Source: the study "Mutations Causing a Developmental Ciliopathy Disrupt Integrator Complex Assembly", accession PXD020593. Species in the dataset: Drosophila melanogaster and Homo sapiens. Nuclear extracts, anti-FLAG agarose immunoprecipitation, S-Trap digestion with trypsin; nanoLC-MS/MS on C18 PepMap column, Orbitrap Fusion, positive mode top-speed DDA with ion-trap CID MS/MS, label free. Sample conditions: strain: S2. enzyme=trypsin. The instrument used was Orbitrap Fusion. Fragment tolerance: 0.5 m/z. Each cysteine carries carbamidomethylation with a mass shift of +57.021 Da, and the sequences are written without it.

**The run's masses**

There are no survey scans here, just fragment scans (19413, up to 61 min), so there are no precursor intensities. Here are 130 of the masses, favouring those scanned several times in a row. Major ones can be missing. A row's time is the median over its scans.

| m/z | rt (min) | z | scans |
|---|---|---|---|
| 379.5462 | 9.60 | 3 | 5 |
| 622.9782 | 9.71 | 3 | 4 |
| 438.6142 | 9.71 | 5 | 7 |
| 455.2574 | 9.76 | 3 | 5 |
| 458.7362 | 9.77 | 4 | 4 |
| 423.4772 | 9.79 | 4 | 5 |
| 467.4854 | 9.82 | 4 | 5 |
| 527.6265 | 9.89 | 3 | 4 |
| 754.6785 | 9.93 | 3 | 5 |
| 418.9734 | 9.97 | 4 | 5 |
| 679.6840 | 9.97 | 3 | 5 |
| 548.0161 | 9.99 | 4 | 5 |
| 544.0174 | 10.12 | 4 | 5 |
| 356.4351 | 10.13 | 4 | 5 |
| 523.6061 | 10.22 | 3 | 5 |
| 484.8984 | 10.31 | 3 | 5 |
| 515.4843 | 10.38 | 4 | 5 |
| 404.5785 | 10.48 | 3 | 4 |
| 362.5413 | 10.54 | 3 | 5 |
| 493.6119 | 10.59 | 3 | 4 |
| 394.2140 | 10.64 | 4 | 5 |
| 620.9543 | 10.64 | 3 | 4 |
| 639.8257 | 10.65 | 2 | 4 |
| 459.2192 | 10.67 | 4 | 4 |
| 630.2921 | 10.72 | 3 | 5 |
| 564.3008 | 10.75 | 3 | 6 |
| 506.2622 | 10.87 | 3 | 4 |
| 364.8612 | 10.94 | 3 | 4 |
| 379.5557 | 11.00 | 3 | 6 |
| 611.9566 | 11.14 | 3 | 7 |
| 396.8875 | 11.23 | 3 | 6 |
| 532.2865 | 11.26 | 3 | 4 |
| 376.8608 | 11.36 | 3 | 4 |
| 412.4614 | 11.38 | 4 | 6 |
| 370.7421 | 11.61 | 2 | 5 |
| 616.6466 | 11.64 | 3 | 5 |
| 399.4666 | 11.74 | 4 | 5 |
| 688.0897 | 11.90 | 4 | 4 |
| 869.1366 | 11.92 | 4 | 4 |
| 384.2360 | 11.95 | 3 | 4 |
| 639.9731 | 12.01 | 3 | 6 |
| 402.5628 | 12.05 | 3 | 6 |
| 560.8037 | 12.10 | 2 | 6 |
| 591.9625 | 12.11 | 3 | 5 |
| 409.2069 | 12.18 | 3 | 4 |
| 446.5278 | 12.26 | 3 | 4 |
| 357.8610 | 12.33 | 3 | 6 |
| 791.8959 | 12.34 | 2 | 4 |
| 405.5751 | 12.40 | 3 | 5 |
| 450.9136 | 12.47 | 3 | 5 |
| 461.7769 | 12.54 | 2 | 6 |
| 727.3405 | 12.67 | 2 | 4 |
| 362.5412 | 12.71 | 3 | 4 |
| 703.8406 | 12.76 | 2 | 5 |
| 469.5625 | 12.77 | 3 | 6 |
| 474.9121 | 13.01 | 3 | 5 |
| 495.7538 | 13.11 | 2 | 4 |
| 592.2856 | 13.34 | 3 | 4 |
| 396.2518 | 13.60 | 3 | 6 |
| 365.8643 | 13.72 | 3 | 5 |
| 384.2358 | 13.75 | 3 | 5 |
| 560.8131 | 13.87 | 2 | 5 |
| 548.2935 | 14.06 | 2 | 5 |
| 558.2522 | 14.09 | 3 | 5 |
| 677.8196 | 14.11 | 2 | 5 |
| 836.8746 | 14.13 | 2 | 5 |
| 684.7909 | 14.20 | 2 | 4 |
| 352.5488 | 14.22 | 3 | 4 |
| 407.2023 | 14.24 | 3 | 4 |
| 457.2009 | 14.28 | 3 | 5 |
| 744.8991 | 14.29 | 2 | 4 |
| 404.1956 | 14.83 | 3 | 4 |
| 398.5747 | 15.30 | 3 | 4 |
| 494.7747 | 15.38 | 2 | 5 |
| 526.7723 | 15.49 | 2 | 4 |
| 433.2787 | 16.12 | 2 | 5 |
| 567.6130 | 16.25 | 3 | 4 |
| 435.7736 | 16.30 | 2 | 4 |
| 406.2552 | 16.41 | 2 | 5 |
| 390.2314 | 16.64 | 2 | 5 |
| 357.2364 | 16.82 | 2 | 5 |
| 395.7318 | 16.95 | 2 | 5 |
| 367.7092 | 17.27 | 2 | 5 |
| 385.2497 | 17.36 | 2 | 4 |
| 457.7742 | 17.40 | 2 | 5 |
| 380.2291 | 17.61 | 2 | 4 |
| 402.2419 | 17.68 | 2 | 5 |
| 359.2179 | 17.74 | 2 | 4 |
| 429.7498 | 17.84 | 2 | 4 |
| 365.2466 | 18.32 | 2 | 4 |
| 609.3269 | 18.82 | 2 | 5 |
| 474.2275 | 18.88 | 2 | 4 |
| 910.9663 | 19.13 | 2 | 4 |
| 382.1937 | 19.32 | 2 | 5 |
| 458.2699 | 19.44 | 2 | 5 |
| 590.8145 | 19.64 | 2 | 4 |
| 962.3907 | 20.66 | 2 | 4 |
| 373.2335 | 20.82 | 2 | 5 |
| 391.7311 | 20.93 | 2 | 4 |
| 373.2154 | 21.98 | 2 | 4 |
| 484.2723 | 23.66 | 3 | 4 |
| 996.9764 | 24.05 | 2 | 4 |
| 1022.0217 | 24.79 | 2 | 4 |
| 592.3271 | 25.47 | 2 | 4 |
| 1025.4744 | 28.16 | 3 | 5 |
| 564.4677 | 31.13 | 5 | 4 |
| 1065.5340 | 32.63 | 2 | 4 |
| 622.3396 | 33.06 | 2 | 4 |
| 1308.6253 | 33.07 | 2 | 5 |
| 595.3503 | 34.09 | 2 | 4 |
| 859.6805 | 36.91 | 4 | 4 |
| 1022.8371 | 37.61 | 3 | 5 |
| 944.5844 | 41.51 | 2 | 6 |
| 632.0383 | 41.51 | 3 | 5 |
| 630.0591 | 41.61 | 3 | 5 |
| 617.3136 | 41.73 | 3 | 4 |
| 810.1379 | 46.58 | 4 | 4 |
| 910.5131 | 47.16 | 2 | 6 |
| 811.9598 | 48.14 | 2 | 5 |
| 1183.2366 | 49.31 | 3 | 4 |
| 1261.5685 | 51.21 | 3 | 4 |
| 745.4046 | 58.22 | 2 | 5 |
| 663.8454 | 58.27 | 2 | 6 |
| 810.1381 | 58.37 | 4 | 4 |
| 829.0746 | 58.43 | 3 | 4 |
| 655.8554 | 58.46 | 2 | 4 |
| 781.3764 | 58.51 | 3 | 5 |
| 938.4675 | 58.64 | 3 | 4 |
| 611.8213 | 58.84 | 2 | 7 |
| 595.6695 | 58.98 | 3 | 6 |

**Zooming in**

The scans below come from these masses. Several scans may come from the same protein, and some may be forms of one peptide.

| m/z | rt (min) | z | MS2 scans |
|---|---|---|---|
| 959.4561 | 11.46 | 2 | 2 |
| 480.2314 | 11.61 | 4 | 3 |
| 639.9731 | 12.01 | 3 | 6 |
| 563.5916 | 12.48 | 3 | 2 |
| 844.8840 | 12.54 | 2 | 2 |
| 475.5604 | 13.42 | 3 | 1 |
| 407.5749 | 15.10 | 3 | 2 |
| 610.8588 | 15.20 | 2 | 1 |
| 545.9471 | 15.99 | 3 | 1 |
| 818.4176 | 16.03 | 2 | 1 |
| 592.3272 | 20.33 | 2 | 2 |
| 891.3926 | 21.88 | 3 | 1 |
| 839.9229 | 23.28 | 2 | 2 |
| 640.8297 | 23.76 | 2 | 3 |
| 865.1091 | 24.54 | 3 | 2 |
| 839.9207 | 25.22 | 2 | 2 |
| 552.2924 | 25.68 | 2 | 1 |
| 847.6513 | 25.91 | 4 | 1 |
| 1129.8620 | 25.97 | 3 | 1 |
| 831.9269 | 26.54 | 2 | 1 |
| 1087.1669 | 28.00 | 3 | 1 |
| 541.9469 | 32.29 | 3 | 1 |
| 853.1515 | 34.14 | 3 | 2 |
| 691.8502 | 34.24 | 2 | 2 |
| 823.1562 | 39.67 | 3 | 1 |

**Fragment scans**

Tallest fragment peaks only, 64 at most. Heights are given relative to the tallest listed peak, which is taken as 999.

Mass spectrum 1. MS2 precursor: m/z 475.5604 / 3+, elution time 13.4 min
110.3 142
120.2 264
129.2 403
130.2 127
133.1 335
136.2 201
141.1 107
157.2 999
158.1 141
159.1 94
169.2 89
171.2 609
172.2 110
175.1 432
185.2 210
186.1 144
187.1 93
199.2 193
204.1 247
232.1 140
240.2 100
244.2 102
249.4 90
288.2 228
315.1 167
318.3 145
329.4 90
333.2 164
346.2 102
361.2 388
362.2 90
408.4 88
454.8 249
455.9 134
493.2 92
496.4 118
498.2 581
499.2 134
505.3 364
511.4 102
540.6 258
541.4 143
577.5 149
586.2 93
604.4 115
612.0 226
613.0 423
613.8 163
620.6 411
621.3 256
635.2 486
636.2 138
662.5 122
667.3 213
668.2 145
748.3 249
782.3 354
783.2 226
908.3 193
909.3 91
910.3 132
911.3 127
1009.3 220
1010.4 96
Proposed peptides:
#1 ALCATCLHHWR (prob. 99%)
Ion assignments:
157.2,a2
175.1,y1
185.2,b2
318.3,y4++
361.2,y2
362.2,y2 isotope
454.8,y6++
498.2,y3
499.2,y3 isotope
505.3,y7++
540.6,y8++
620.6,y9++
635.2,y4
636.2,y4 isotope
748.3,y5
908.3,y6
909.3,y6 isotope
1009.3,y7
1010.4,y7 isotope

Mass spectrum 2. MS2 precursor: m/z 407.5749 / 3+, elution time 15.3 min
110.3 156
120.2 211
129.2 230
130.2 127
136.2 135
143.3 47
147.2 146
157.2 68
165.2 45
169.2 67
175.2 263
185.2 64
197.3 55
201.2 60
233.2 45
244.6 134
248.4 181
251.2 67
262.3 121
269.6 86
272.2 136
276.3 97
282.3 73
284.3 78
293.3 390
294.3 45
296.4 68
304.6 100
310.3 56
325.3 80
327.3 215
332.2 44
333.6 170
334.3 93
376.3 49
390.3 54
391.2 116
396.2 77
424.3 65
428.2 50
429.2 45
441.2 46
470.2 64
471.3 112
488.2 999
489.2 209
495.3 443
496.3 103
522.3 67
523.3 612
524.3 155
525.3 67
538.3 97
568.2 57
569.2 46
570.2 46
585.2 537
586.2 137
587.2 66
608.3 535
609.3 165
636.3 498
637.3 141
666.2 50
Proposed peptides:
#1 GLRPVLPPSER (prob. 99%)
Ion assignments:
175.2,y1
262.3,b5++
293.3,y5++
327.3,b3
391.2,y3
424.3,b4
470.2,y4-H2O
471.3,y4-NH3
488.2,y4
489.2,y4 isotope
523.3,b5
524.3,b5 isotope
585.2,y5
586.2,y5 isotope
636.3,b6
637.3,b6 isotope

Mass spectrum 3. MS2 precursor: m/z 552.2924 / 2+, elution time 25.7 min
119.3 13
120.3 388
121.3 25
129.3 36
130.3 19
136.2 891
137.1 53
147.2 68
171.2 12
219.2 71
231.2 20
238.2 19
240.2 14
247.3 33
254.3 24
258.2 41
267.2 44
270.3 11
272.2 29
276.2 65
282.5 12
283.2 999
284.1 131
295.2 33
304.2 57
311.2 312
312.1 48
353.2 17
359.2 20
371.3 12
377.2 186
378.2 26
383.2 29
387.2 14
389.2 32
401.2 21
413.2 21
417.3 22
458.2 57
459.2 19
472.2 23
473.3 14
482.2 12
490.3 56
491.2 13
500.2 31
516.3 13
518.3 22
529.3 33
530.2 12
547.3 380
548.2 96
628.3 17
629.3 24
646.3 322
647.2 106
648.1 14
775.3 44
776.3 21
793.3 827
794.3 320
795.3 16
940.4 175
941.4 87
Proposed peptides:
#1 YFFVGLTEK (prob. 99%)
Ion assignments:
120.3,F immonium
147.2,y1
258.2,y2-H2O
276.2,y2
283.2,a2
311.2,b2
377.2,y3
378.2,y3 isotope
458.2,b3
459.2,b3 isotope
472.2,y4-H2O
490.3,y4
491.2,y4 isotope
547.3,y5
548.2,y5 isotope
629.3,y6-NH3
646.3,y6
647.2,y6 isotope
775.3,y7-H2O
793.3,y7
794.3,y7 isotope
940.4,y8
941.4,y8 isotope

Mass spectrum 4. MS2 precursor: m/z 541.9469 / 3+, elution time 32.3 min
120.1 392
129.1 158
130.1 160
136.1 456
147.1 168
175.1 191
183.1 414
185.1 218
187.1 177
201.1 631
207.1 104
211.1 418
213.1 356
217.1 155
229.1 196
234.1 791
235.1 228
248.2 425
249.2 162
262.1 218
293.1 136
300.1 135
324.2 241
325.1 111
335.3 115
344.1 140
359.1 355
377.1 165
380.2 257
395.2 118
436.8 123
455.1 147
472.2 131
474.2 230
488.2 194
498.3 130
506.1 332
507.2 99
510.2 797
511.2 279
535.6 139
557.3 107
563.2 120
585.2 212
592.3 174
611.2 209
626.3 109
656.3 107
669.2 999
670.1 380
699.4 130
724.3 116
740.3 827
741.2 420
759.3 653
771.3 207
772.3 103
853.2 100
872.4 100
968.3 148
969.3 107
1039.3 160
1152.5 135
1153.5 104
Proposed peptides:
#1 NFPLLADLAYEETK (prob. 99%)
Ion assignments:
120.1,F immonium
136.1,Y immonium
147.1,y1
234.1,a2
248.2,y2
262.1,b2
335.3,y5++
359.1,b3
377.1,y3
455.1,b4-NH3
472.2,b4
506.1,y4
507.2,y4 isotope
557.3,a5
585.2,b5
656.3,b6
669.2,y5
670.1,y5 isotope
740.3,y6
741.2,y6 isotope
771.3,b7
772.3,b7 isotope
853.2,y7
968.3,y8
969.3,y8 isotope
1039.3,y9
1152.5,y10
1153.5,y10 isotope

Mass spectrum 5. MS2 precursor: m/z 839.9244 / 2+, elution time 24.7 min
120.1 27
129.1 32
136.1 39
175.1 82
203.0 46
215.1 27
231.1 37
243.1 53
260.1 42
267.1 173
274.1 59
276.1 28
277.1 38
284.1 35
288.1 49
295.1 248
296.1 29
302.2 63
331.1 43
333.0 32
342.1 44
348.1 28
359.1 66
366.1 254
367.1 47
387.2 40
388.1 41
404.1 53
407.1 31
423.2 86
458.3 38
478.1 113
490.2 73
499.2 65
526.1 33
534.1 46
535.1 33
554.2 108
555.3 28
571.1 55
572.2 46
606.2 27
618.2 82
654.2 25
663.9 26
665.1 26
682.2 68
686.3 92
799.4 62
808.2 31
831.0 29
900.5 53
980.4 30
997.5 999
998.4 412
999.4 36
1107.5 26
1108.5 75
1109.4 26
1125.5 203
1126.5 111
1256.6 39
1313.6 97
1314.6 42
Proposed peptides:
#1 M[+15.9949]FAGMQPTLNNAVLR (prob. 99%)
Ion assignments:
175.1,y1
267.1,a2
277.1,b2-H2O
288.1,y2
295.1,b2
348.1,b3-H2O
366.1,b3
367.1,b3 isotope
387.2,y3
423.2,b4
458.3,y4
499.2,y9++
526.1,a5
554.2,b5
654.2,a6
682.2,b6
686.3,y6
799.4,y7
831.0,precursor-H2O++
900.5,y8
980.4,y9-NH3
997.5,y9
998.4,y9 isotope
1107.5,b10
1125.5,y10
1126.5,y10 isotope
1256.6,y11
1313.6,y12
1314.6,y12 isotope

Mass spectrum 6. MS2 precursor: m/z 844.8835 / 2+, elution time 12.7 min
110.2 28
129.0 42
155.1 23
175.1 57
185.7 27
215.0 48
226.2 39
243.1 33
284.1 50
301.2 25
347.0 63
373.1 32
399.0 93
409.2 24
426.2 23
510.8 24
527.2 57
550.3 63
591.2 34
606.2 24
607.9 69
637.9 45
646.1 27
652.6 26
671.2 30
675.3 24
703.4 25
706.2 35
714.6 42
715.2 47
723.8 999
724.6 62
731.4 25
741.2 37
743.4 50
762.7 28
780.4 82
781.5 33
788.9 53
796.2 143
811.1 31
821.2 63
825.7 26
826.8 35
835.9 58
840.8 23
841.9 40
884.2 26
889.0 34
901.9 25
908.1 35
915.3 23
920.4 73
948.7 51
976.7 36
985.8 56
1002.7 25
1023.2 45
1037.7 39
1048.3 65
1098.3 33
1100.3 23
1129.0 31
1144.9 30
Proposed peptides:
#1 LEPGEDKVDDEDATR (prob. 99%)
Ion assignments:
175.1,y1
215.0,a2
243.1,b2
347.0,y3
591.2,y5
706.2,y6
723.8,y13++
821.2,y7
920.4,y8
1048.3,y9
1098.3,b10

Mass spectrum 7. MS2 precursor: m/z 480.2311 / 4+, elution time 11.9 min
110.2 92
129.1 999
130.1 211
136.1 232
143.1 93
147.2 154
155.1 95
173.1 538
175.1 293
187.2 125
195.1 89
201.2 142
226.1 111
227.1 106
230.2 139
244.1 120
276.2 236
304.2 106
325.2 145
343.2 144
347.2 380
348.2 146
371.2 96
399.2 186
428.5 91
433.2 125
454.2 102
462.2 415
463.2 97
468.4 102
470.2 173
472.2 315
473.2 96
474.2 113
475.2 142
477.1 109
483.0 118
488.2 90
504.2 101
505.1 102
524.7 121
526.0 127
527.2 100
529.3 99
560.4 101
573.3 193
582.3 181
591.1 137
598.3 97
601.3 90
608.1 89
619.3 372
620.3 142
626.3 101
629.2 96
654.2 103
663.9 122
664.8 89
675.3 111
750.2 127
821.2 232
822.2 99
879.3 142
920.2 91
Relative to scan 6, this peptide measures about 229.14 Da heavier. Shared peaks include that scan's y1, y3, y5 and y7. Shifted by that mass: scan 6's b2 to 472.2 (b4 here).
Proposed peptides:
#1 TKLEPGEDKVDDEDATR (prob. 99%)
Ion assignments:
175.1,y1
230.2,b2
276.2,y2
325.2,b3-H2O
343.2,b3
347.2,y3
462.2,y4
463.2,y4 isotope
472.2,b4
473.2,b4 isotope
524.7,y9++ or b14+++
573.3,y5-H2O or y10-H2O++
591.1,y5
626.3,b6
675.3,y12++
821.2,y7
822.2,y7 isotope

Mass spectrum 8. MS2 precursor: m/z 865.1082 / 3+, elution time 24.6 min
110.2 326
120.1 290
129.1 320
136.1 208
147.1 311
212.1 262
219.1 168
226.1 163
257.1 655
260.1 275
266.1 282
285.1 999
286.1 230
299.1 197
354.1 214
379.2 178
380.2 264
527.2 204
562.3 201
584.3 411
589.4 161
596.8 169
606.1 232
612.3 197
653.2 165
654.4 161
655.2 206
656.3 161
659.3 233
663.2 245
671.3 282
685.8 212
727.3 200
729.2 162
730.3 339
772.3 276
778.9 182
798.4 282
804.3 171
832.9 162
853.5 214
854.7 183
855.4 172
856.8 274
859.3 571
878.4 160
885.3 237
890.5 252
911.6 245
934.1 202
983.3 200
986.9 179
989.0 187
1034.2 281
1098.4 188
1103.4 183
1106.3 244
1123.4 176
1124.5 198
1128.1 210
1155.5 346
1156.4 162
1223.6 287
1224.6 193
Proposed peptides:
#1 HFIETVSN[+0.9840]GHSCPQLLTSPNLIK (prob. 98%)
Ion assignments:
120.1,F immonium
129.1,y1-H2O
147.1,y1
257.1,a2
260.1,y2
285.1,b2
380.2,b3-H2O
527.2,b4
562.3,b10++
584.3,y5
596.8,b11-H2O++
612.3,y11++
671.3,y6
685.8,b12++
727.3,b6
772.3,y7
798.4,b14++
804.3,y14++
832.9,y15++
859.3,precursor-H2O+++
885.3,y8
890.5,y16++
911.6,b16++
934.1,y17++
983.3,y18++
1034.2,y19++
1098.4,y20++
1123.4,b10
1155.5,y21++
1223.6,y11
1224.6,y11 isotope

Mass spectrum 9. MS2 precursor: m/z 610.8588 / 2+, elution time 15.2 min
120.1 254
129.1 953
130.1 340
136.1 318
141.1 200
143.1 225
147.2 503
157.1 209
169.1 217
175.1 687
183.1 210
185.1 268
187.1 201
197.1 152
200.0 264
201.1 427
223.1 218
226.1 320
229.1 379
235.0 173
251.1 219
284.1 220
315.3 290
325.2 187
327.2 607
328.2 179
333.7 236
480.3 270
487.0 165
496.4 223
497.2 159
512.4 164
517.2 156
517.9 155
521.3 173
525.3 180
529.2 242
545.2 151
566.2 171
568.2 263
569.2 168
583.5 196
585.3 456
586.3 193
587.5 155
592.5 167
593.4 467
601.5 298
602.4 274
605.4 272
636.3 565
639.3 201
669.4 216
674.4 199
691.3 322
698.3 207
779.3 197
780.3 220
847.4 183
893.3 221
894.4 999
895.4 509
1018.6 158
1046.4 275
Same neutral mass as scan 2, at another charge and at about the same time. The peaks in common include that scan's b3, b6, y1 and y5.
Proposed peptides:
#1 GLRPVLPPSER (prob. 90%)
Ion assignments:
143.1,a2
157.1,y1-H2O
175.1,y1
327.2,b3
568.2,y5-NH3
585.3,y5
586.3,y5 isotope
636.3,b6
698.3,y6
894.4,y8
895.4,y8 isotope
1046.4,b10

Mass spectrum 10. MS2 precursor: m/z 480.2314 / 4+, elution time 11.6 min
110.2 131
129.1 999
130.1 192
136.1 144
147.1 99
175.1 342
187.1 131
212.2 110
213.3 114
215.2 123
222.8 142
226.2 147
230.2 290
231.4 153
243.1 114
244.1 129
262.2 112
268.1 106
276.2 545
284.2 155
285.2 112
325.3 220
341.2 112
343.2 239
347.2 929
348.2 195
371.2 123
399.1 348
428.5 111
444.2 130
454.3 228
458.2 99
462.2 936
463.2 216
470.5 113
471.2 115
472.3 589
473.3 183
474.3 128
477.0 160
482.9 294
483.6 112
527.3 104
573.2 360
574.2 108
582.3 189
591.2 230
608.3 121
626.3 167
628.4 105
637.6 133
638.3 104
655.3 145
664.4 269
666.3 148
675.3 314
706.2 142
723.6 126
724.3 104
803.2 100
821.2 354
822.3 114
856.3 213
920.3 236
The same precursor as scan 7 and at about the same time. The peaks in common include scan 7's b6, y1, y2, y3, y4, y5, y7 and y12++.
Proposed peptides:
#1 TKLEPGEDKVDDEDATR (prob. 99%)
Ion assignments:
175.1,y1
230.2,b2
276.2,y2
343.2,b3
347.2,y3
444.2,y4-H2O or a4
454.3,b4-H2O
462.2,y4
463.2,y4 isotope
472.3,b4
473.3,b4 isotope
573.2,y5-H2O or y10-H2O++
591.2,y5
608.3,b6-H2O
626.3,b6
664.4,b12++
675.3,y12++
706.2,y6
821.2,y7
822.3,y7 isotope
920.3,y8

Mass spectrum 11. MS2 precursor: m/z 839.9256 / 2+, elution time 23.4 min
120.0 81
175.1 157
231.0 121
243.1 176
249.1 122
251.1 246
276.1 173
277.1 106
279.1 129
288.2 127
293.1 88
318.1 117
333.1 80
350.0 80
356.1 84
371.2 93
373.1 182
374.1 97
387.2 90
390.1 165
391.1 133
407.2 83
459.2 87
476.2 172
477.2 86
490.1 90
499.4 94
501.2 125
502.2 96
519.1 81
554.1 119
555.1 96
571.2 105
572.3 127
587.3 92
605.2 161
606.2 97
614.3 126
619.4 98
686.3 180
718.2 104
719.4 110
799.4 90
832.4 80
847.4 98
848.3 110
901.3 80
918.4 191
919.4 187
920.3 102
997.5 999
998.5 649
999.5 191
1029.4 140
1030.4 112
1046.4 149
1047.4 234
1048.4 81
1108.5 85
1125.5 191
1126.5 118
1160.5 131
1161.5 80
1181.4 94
The same precursor as scan 5. A modification may sit on another residue here, which would move the fragments between the two sites. Shared peaks include that scan's y1, y2, y3, y6, y7, y9, y9++ and y10.
Proposed peptides:
#1 MFAGM[+15.9949]QPTLNNAVLR (prob. 99%)
Ion assignments:
120.0,F immonium
175.1,y1
251.1,a2
279.1,b2
288.2,y2
333.1,b3-NH3
350.0,b3
387.2,y3
407.2,b4
499.4,y9++
554.1,b5
572.3,y5
686.3,y6
799.4,y7
997.5,y9
998.5,y9 isotope
1125.5,y10
1126.5,y10 isotope

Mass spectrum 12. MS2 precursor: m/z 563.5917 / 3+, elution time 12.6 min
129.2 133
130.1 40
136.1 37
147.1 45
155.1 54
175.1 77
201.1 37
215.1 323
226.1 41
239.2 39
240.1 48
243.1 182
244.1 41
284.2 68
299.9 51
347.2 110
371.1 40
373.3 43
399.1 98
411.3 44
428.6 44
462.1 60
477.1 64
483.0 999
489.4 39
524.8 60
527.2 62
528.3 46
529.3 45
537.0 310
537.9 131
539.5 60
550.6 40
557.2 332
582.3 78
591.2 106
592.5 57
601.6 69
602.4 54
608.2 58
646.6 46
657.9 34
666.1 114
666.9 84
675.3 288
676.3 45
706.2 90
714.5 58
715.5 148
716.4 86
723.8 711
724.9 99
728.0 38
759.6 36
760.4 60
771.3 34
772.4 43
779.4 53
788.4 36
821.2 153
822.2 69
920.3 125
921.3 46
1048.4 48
Same neutral mass as scan 6, at another charge and at about the same time. Shared peaks include that scan's y1, y3, y5, y6, y7, y8, y9 and y13++.
Proposed peptides:
#1 LEPGEDKVDDEDATR (prob. 99%)
Ion assignments:
175.1,y1
215.1,a2
243.1,b2
347.2,y3
411.3,y7++
462.1,y4
483.0,y13+++
524.8,y9++
557.2,precursor-H2O+++
582.3,y10++
591.2,y5
675.3,y12++
706.2,y6
723.8,y13++
788.4,y14++
821.2,y7
822.2,y7 isotope
920.3,y8
921.3,y8 isotope
1048.4,y9

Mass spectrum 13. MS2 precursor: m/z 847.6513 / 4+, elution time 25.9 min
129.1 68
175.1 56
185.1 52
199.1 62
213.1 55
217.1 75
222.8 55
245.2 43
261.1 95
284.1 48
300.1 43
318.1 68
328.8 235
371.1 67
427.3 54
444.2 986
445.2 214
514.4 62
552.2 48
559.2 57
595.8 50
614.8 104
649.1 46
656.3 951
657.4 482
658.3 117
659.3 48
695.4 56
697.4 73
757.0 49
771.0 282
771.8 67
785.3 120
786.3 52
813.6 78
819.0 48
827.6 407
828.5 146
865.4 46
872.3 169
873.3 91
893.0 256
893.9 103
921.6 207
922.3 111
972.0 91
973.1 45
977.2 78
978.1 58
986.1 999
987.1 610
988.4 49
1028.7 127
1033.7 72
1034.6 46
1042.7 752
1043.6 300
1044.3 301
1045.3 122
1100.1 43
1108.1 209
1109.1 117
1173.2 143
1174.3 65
Proposed peptides:
#1 KLSTLGPHYHQMFIMGELMEGDSEPDPTAR (prob. 99%)
Ion assignments:
175.1,y1
328.8,y6++
444.2,y4
445.2,y4 isotope
559.2,y5
614.8,b16+++
656.3,y6
657.4,y6 isotope
771.0,b13++
785.3,y7
786.3,y7 isotope
827.6,b14++
872.3,y8
873.3,y8 isotope
893.0,b15++
921.6,b16++
986.1,b17++
1042.7,b18++
1044.3,y10
1045.3,y10 isotope
1108.1,b19++
1173.2,y11
1174.3,y11 isotope

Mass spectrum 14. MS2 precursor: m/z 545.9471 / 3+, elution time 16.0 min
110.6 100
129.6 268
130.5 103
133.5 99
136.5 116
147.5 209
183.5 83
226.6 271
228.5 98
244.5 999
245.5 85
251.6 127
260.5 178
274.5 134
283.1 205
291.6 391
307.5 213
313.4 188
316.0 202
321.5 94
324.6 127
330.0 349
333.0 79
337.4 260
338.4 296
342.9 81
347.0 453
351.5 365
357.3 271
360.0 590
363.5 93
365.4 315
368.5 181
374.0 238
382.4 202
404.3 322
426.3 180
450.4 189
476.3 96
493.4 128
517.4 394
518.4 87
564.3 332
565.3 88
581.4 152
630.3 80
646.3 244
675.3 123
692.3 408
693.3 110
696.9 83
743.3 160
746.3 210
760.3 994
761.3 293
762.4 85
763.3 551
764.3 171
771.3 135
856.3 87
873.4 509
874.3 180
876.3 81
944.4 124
Proposed peptides:
#1 AQHLNQALNECLPK (prob. 99%)
Ion assignments:
244.5,y2
337.4,b3
347.0,b6++
357.3,y3
382.4,b7++
450.4,b4
517.4,y4
518.4,y4 isotope
564.3,b5
565.3,b5 isotope
646.3,y5
675.3,b6-NH3
692.3,b6
693.3,b6 isotope
696.9,b12++
743.3,y6-NH3
760.3,y6
761.3,y6 isotope
763.3,b7
764.3,b7 isotope
873.4,y7
874.3,y7 isotope
876.3,b8
944.4,y8

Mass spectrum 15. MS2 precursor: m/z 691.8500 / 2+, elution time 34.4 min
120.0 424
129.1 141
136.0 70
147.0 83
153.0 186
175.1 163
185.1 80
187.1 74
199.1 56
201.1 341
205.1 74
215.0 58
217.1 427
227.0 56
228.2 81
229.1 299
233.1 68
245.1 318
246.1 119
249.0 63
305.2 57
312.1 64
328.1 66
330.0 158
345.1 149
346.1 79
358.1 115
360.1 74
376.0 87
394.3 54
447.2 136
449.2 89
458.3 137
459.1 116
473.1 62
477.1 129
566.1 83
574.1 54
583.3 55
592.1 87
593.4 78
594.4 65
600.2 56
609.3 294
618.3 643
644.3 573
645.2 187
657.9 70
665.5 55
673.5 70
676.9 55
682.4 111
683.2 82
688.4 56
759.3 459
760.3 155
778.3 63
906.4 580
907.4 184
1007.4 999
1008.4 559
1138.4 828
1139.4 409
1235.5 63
Proposed peptides:
#1 FPMTFDWIVAR (prob. 99%)
Ion assignments:
175.1,y1
217.1,a2
227.0,b2-H2O
229.1,y2-NH3
245.1,b2
246.1,y2
328.1,y3-NH3
345.1,y3
358.1,b3-H2O
376.0,b3
449.2,a4
458.3,y4
477.1,b4
609.3,y10-H2O++
618.3,y10++
644.3,y5
645.2,y5 isotope
759.3,y6
760.3,y6 isotope
906.4,y7
907.4,y7 isotope
1007.4,y8
1008.4,y8 isotope
1138.4,y9
1139.4,y9 isotope
1235.5,y10

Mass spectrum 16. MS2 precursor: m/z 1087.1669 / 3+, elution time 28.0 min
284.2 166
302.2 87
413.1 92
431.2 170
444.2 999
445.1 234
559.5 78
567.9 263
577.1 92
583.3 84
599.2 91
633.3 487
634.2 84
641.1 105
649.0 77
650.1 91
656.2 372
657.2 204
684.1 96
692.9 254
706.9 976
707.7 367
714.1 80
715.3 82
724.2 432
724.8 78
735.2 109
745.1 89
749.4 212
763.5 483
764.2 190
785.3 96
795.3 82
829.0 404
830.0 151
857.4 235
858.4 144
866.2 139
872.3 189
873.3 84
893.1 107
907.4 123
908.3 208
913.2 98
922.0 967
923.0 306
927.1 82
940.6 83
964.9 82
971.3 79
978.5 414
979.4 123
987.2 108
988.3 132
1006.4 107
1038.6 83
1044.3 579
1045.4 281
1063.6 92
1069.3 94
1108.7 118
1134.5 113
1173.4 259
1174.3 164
Compared with scan 13, this peptide measures about 128.10 Da lighter. Recurring here: scan 13's y4, y6, y7, y8, y10 and y11. Shifted by that mass, divided by the ion's charge: scan 13's b13++ to 706.9 (b12++ here), b14++ to 763.5 (b13++ here), b15++ to 829.0 (b14++ here), b16++ to 857.4 (b15++ here), b17++ to 922.0 (b16++ here).
Proposed peptides:
#1 LSTLGPHYHQMFIMGELMEGDSEPDPTAR (prob. 99%)
Ion assignments:
302.2,b3
444.2,y4
445.1,y4 isotope
567.9,b10++
633.3,b11++
656.2,y6
657.2,y6 isotope
706.9,b12++
763.5,b13++
785.3,y7
829.0,b14++
857.4,b15++
872.3,y8
873.3,y8 isotope
922.0,b16++
978.5,b17++
987.2,y9
1006.4,b9
1044.3,y10
1045.4,y10 isotope
1063.6,y19++
1108.7,b19++
1134.5,b10
1173.4,y11
1174.3,y11 isotope

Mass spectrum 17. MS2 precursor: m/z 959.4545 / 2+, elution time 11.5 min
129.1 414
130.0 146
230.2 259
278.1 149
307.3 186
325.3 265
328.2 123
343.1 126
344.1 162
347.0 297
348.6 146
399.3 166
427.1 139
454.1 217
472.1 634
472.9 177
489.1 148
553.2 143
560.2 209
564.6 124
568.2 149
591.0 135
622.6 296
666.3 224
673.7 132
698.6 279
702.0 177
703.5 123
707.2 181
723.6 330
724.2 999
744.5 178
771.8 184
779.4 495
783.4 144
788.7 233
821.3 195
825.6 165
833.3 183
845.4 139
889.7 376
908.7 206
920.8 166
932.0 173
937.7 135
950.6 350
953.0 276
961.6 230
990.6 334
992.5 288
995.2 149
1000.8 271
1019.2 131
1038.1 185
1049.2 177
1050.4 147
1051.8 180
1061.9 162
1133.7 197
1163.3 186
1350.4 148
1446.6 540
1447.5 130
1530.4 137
The same neutral mass as scan 7, in a different charge state and at about the same time. The peaks in common include scan 7's b2, b3, b4, y3 and y7.
Proposed peptides:
#1 TKLEPGEDKVDDEDATR (prob. 99%)
Ion assignments:
230.2,b2
325.3,b3-H2O
343.1,b3
347.0,y3
454.1,b4-H2O
472.1,b4
472.9,b4 isotope
724.2,y13++
779.4,y14-H2O++
821.3,y7
950.6,precursor-H2O++
1163.3,y10
1446.6,y13
1447.5,y13 isotope

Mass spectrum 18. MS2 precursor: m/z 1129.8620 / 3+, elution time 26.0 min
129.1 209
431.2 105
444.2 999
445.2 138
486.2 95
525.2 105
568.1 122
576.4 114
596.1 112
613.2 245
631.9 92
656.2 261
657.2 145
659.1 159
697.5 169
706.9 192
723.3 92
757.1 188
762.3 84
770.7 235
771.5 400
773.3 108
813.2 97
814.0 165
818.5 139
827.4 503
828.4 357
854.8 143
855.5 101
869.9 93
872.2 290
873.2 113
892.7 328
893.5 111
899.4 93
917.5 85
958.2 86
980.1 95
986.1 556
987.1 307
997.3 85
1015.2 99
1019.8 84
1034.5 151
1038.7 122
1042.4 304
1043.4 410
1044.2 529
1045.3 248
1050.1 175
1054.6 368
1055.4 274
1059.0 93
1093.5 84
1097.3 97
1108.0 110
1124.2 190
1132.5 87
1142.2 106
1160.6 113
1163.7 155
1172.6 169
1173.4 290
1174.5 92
Same neutral mass as scan 13, in a different charge state and at about the same time. Recurring here: that scan's b17++, b18++, b19++, y4, y6, y8, y10 and y11.
Proposed peptides:
#1 KLSTLGPHYHQMFIMGELMEGDSEPDPTAR (prob. 99%)
Ion assignments:
444.2,y4
445.2,y4 isotope
525.2,b5-H2O
631.9,b11++
656.2,y6
657.2,y6 isotope
697.5,b12++ or b7
827.4,b14++
872.2,y8
873.2,y8 isotope
892.7,b15++
986.1,b17++
997.3,b9
1042.4,b18++
1044.2,y10
1045.3,y10 isotope
1054.6,y19-H2O++
1108.0,b19++
1163.7,b20-H2O++
1172.6,b20++
1173.4,y11
1174.5,y11 isotope

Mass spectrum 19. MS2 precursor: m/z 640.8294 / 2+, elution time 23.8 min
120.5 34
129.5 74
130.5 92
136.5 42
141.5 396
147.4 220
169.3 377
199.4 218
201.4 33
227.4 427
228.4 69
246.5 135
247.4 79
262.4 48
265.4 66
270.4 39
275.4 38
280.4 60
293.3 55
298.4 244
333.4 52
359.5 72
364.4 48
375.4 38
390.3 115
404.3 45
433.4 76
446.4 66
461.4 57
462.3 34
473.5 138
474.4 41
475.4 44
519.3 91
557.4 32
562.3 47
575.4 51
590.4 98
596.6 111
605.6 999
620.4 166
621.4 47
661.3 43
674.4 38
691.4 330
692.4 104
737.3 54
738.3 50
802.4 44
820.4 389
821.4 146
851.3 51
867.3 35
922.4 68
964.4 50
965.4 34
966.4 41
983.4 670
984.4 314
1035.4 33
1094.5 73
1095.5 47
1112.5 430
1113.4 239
Proposed peptides:
#1 APEYEAFNLVK (prob. 99%)
Ion assignments:
141.5,a2
147.4,y1
169.3,b2
246.5,y2
270.4,a3
280.4,b3-H2O
298.4,b3
359.5,y3
433.4,a4
461.4,b4
473.5,y4
474.4,y4 isotope
590.4,b5
596.6,y10-H2O++
605.6,y10++
620.4,y5
621.4,y5 isotope
661.3,b6
691.4,y6
692.4,y6 isotope
802.4,y7-H2O
820.4,y7
821.4,y7 isotope
922.4,b8
983.4,y8
984.4,y8 isotope
1035.4,b9
1112.5,y9
1113.4,y9 isotope

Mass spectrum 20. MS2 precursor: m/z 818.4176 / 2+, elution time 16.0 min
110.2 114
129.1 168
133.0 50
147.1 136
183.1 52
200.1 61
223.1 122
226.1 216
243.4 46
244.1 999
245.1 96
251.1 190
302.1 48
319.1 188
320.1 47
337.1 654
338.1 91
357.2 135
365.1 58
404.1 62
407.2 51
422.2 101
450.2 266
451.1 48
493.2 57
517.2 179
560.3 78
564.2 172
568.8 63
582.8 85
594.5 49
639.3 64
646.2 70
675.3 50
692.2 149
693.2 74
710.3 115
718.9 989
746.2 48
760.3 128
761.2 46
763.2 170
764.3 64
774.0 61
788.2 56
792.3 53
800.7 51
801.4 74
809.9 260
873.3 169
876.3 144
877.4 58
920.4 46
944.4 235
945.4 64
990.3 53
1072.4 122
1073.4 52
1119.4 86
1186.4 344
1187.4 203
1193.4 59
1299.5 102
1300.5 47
The same neutral mass as scan 14, in a different charge state and at about the same time. Shared peaks include that scan's b8, y2, y3, y4, y5, y6, y7 and y8.
Proposed peptides:
#1 AQHLNQALNECLPK (prob. 99%)
Ion assignments:
129.1,y1-H2O
147.1,y1
183.1,b2-NH3
200.1,b2
226.1,y2-H2O
244.1,y2
319.1,b3-H2O
337.1,b3
357.2,y3
422.2,a4
450.2,b4
451.1,b4 isotope
517.2,y4
564.2,b5
646.2,y5
675.3,b6-NH3
692.2,b6
693.2,b6 isotope
718.9,y12++
746.2,b7-NH3
760.3,y6
761.2,y6 isotope
763.2,b7
764.3,b7 isotope
873.3,y7
876.3,b8
877.4,b8 isotope
944.4,y8
945.4,y8 isotope
990.3,b9
1072.4,y9
1073.4,y9 isotope
1119.4,b10
1186.4,y10
1187.4,y10 isotope
1299.5,y11
1300.5,y11 isotope

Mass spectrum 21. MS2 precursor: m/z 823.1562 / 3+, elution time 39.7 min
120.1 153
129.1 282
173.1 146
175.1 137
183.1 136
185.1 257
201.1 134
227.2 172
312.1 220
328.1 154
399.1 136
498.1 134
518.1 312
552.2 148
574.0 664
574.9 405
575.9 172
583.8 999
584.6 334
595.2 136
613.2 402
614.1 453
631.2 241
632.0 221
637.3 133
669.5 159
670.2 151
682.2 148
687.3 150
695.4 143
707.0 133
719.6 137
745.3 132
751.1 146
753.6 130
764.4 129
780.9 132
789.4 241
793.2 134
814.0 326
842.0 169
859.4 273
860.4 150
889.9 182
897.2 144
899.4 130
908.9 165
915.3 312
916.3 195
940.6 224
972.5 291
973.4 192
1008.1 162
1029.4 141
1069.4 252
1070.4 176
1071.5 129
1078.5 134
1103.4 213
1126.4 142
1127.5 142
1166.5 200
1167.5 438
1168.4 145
Proposed peptides:
#1 TPLVLKLATLSVKYFFVGLTEK (prob. 90%)
Ion assignments:
120.1,F immonium
129.1,y1-H2O
312.1,b3
552.2,y9++
719.6,y19+++
764.4,b14++
793.2,y7
908.9,y16++
940.6,y8
972.5,y17++
1029.4,y18++
1078.5,y19++
1103.4,y9

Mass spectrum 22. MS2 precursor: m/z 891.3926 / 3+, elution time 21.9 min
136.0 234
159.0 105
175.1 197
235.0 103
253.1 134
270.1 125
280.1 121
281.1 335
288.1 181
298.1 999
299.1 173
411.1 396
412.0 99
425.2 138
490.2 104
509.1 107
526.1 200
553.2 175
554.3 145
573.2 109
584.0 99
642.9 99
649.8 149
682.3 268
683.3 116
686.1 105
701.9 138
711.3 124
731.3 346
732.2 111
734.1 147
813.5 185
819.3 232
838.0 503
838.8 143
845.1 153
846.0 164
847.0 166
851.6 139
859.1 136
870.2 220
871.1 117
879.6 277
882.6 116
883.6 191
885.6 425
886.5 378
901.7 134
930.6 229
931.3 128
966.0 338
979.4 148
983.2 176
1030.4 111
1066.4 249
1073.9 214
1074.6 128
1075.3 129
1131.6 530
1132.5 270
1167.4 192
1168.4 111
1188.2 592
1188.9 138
Proposed peptides:
#1 CHLDSEAGILDYMTSCHEQHLR (prob. 99%)
Ion assignments:
136.0,Y immonium
175.1,y1
270.1,y2-H2O
288.1,y2
298.1,b2
411.1,b3
412.0,b3 isotope
425.2,y3
490.2,y7++
526.1,b4
553.2,y4
649.8,y10++
682.3,y5
683.3,y5 isotope
731.3,y11++
819.3,y6
838.0,y21+++
845.1,y13++
870.2,b8
871.1,b8 isotope
885.6,precursor-H2O+++
901.7,y14++
930.6,y15++
966.0,y16++
979.4,y7
983.2,b9
1030.4,y17++
1066.4,y8
1073.9,y18++
1131.6,y19++
1167.4,y9
1168.4,y9 isotope
1188.2,y20++

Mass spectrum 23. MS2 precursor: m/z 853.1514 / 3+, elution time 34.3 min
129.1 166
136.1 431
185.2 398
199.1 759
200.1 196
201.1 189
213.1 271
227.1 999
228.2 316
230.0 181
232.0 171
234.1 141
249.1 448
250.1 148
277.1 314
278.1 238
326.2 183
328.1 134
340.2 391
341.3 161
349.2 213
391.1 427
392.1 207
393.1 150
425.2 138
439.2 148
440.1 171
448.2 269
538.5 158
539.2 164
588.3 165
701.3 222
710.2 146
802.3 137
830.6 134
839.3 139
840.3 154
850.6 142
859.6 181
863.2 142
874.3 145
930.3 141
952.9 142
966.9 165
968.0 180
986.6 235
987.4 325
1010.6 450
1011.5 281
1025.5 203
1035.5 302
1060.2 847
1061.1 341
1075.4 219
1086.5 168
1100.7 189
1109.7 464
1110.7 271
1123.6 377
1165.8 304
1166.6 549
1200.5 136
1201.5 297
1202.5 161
Proposed peptides:
#1 LLLVVSSQHPNIYYQTISQLLK (prob. 90%)
Ion assignments:
129.1,y1-H2O
136.1,Y immonium
199.1,a2
227.1,b2
340.2,b3
439.2,b4
538.5,b5
588.3,y5
701.3,y6 or y18-H2O+++
802.3,y7
840.3,b8
850.6,y14-H2O++
859.6,y14++
930.3,y8
966.9,y16++
1010.6,y17++
1060.2,y18++
1100.7,y19-H2O++
1109.7,y19++
1166.6,y20++

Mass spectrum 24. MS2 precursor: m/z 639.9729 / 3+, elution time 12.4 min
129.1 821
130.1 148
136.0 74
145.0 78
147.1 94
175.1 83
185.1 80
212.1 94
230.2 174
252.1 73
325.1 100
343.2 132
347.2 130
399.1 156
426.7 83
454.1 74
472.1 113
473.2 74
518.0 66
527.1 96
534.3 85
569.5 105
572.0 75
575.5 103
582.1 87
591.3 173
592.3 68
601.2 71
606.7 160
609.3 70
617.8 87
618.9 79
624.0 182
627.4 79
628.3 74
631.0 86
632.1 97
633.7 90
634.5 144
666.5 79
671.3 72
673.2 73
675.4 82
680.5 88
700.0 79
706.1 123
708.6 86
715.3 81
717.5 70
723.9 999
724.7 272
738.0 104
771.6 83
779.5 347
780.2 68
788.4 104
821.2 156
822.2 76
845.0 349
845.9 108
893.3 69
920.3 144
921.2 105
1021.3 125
Same neutral mass as scan 10, in a different charge state. The peaks in common include scan 10's b4, y1, y3, y5, y6, y7, y8 and y12++.
Proposed peptides:
#1 TKLEPGEDKVDDEDATR (prob. 99%)
Ion assignments:
175.1,y1
212.1,b2-H2O
230.2,b2
325.1,b3-H2O
343.2,b3
347.2,y3
426.7,b8-H2O++
454.1,b4-H2O
472.1,b4
582.1,b16+++ or y10++
591.3,y5
592.3,y5 isotope
606.7,b11++ or y16+++
609.3,b6-NH3
666.5,y12-H2O++
675.4,y12++
706.1,y6
723.9,y13++
779.5,y14-H2O++
788.4,y14++
821.2,y7
822.2,y7 isotope
845.0,y15++
920.3,y8
921.2,y8 isotope

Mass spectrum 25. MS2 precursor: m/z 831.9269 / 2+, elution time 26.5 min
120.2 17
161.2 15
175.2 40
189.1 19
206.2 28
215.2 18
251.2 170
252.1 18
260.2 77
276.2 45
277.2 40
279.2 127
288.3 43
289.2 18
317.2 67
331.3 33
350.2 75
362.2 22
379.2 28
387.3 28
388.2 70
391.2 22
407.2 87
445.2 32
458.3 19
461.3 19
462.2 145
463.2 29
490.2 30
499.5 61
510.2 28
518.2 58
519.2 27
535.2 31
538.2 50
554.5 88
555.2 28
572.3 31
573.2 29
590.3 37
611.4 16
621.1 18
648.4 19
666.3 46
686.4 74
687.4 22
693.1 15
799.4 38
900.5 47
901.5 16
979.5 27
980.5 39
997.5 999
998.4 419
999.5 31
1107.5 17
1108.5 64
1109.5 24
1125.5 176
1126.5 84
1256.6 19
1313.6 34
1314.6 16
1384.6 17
Against scan 5, the neutral mass is about 15.99 Da lighter. Recurring here: scan 5's y4, y6, y7, y8, y9, y9++, y10 and y12. Moved by the same mass: scan 5's b2 to 279.2, b3 to 350.2, b4 to 407.2, b5 to 538.2, b6 to 666.3.
Proposed peptides:
#1 MFAGMQPTLNNAVLR (prob. 99%)
Ion assignments:
175.2,y1
251.2,a2
279.2,b2
288.3,y2
350.2,b3
379.2,a4
387.3,y3
407.2,b4
458.3,y4
490.2,y9-H2O++
499.5,y9++
510.2,a5
538.2,b5
554.5,y10-H2O++ or y5-H2O
572.3,y5
666.3,b6
686.4,y6
687.4,y6 isotope
799.4,y7
900.5,y8
901.5,y8 isotope
979.5,y9-H2O
980.5,y9-NH3
997.5,y9
998.4,y9 isotope
1108.5,y10-NH3
1109.5,y10-NH3 isotope
1125.5,y10
1126.5,y10 isotope
1313.6,y12
1314.6,y12 isotope

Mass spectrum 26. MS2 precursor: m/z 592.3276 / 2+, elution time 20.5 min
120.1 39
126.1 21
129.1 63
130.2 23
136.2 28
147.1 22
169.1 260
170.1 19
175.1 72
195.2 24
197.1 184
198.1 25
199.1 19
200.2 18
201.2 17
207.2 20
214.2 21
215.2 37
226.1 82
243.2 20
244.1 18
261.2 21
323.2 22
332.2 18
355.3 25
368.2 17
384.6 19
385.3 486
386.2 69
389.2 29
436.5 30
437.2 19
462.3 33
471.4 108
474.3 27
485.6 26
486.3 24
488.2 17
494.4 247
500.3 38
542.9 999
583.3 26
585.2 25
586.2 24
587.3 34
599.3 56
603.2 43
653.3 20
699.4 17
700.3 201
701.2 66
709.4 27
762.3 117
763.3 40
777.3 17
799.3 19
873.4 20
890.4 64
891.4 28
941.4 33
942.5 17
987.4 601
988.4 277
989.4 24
Proposed peptides:
#1 VPPQYVDPLR (prob. 99%)
Ion assignments:
136.2,Y immonium
169.1,a2
175.1,y1
197.1,b2
385.3,y3
386.2,y3 isotope
494.4,y8++
500.3,y4
542.9,y9++
583.3,precursor-H2O++
585.2,b5
599.3,y5
762.3,y6
763.3,y6 isotope
873.4,y7-NH3
890.4,y7
891.4,y7 isotope
987.4,y8
988.4,y8 isotope

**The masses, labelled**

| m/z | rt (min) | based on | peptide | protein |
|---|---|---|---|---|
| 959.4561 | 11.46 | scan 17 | TKLEPGEDKVDDEDATR | omd |
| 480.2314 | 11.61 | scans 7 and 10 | TKLEPGEDKVDDEDATR | omd |
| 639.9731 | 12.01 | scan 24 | TKLEPGEDKVDDEDATR | omd |
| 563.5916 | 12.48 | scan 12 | LEPGEDKVDDEDATR | omd |
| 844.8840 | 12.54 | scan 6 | LEPGEDKVDDEDATR | omd |
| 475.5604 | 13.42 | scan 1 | ALCATCLHHWR | omd |
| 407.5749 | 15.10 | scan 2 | GLRPVLPPSER | omd |
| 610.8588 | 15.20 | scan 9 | GLRPVLPPSER | omd |
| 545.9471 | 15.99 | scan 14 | AQHLNQALNECLPK | omd |
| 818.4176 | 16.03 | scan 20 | AQHLNQALNECLPK | omd |
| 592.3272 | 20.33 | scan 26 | VPPQYVDPLR | omd |
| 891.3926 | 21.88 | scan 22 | CHLDSEAGILDYMTSCHEQHLR | omd |
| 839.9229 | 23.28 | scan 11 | MFAGM[+15.9949]QPTLNNAVLR | omd |
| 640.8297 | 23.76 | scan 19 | APEYEAFNLVK | omd |
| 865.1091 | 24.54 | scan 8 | HFIETVSN[+0.9840]GHSCPQLLTSPNLIK | omd |
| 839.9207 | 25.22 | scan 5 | M[+15.9949]FAGMQPTLNNAVLR | omd |
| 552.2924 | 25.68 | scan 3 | YFFVGLTEK | omd |
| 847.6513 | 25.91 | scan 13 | KLSTLGPHYHQMFIMGELMEGDSEPDPTAR | omd |
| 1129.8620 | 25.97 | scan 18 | KLSTLGPHYHQMFIMGELMEGDSEPDPTAR | omd |
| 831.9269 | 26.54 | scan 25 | MFAGMQPTLNNAVLR | omd |
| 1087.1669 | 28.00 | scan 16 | LSTLGPHYHQMFIMGELMEGDSEPDPTAR | omd |
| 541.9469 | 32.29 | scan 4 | NFPLLADLAYEETK | omd |
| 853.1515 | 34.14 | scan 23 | LLLVVSSQHPNIYYQTISQLLK | omd |
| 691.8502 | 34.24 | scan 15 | FPMTFDWIVAR | omd |
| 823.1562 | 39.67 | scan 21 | TPLVLKLATLSVKYFFVGLTEK | omd |

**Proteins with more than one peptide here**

- Scans 1, 2, 3, 4, 5, 6, 7, 8, 9, 10, 11, 12, 13, 14, 15, 16, 17, 18, 19, 20, 21, 22, 23, 24, 25 and 26: 17 peptides of Integrator complex subunit 5 (omd, Q9VFS6). These scans cover residues 12-34, 94-104, 190-200, 227-248, 315-329, 371-384, 405-426, 511-524, 576-592, 617-638, 729-739, 840-850, 943-952 and 958-987 of its 994 residues.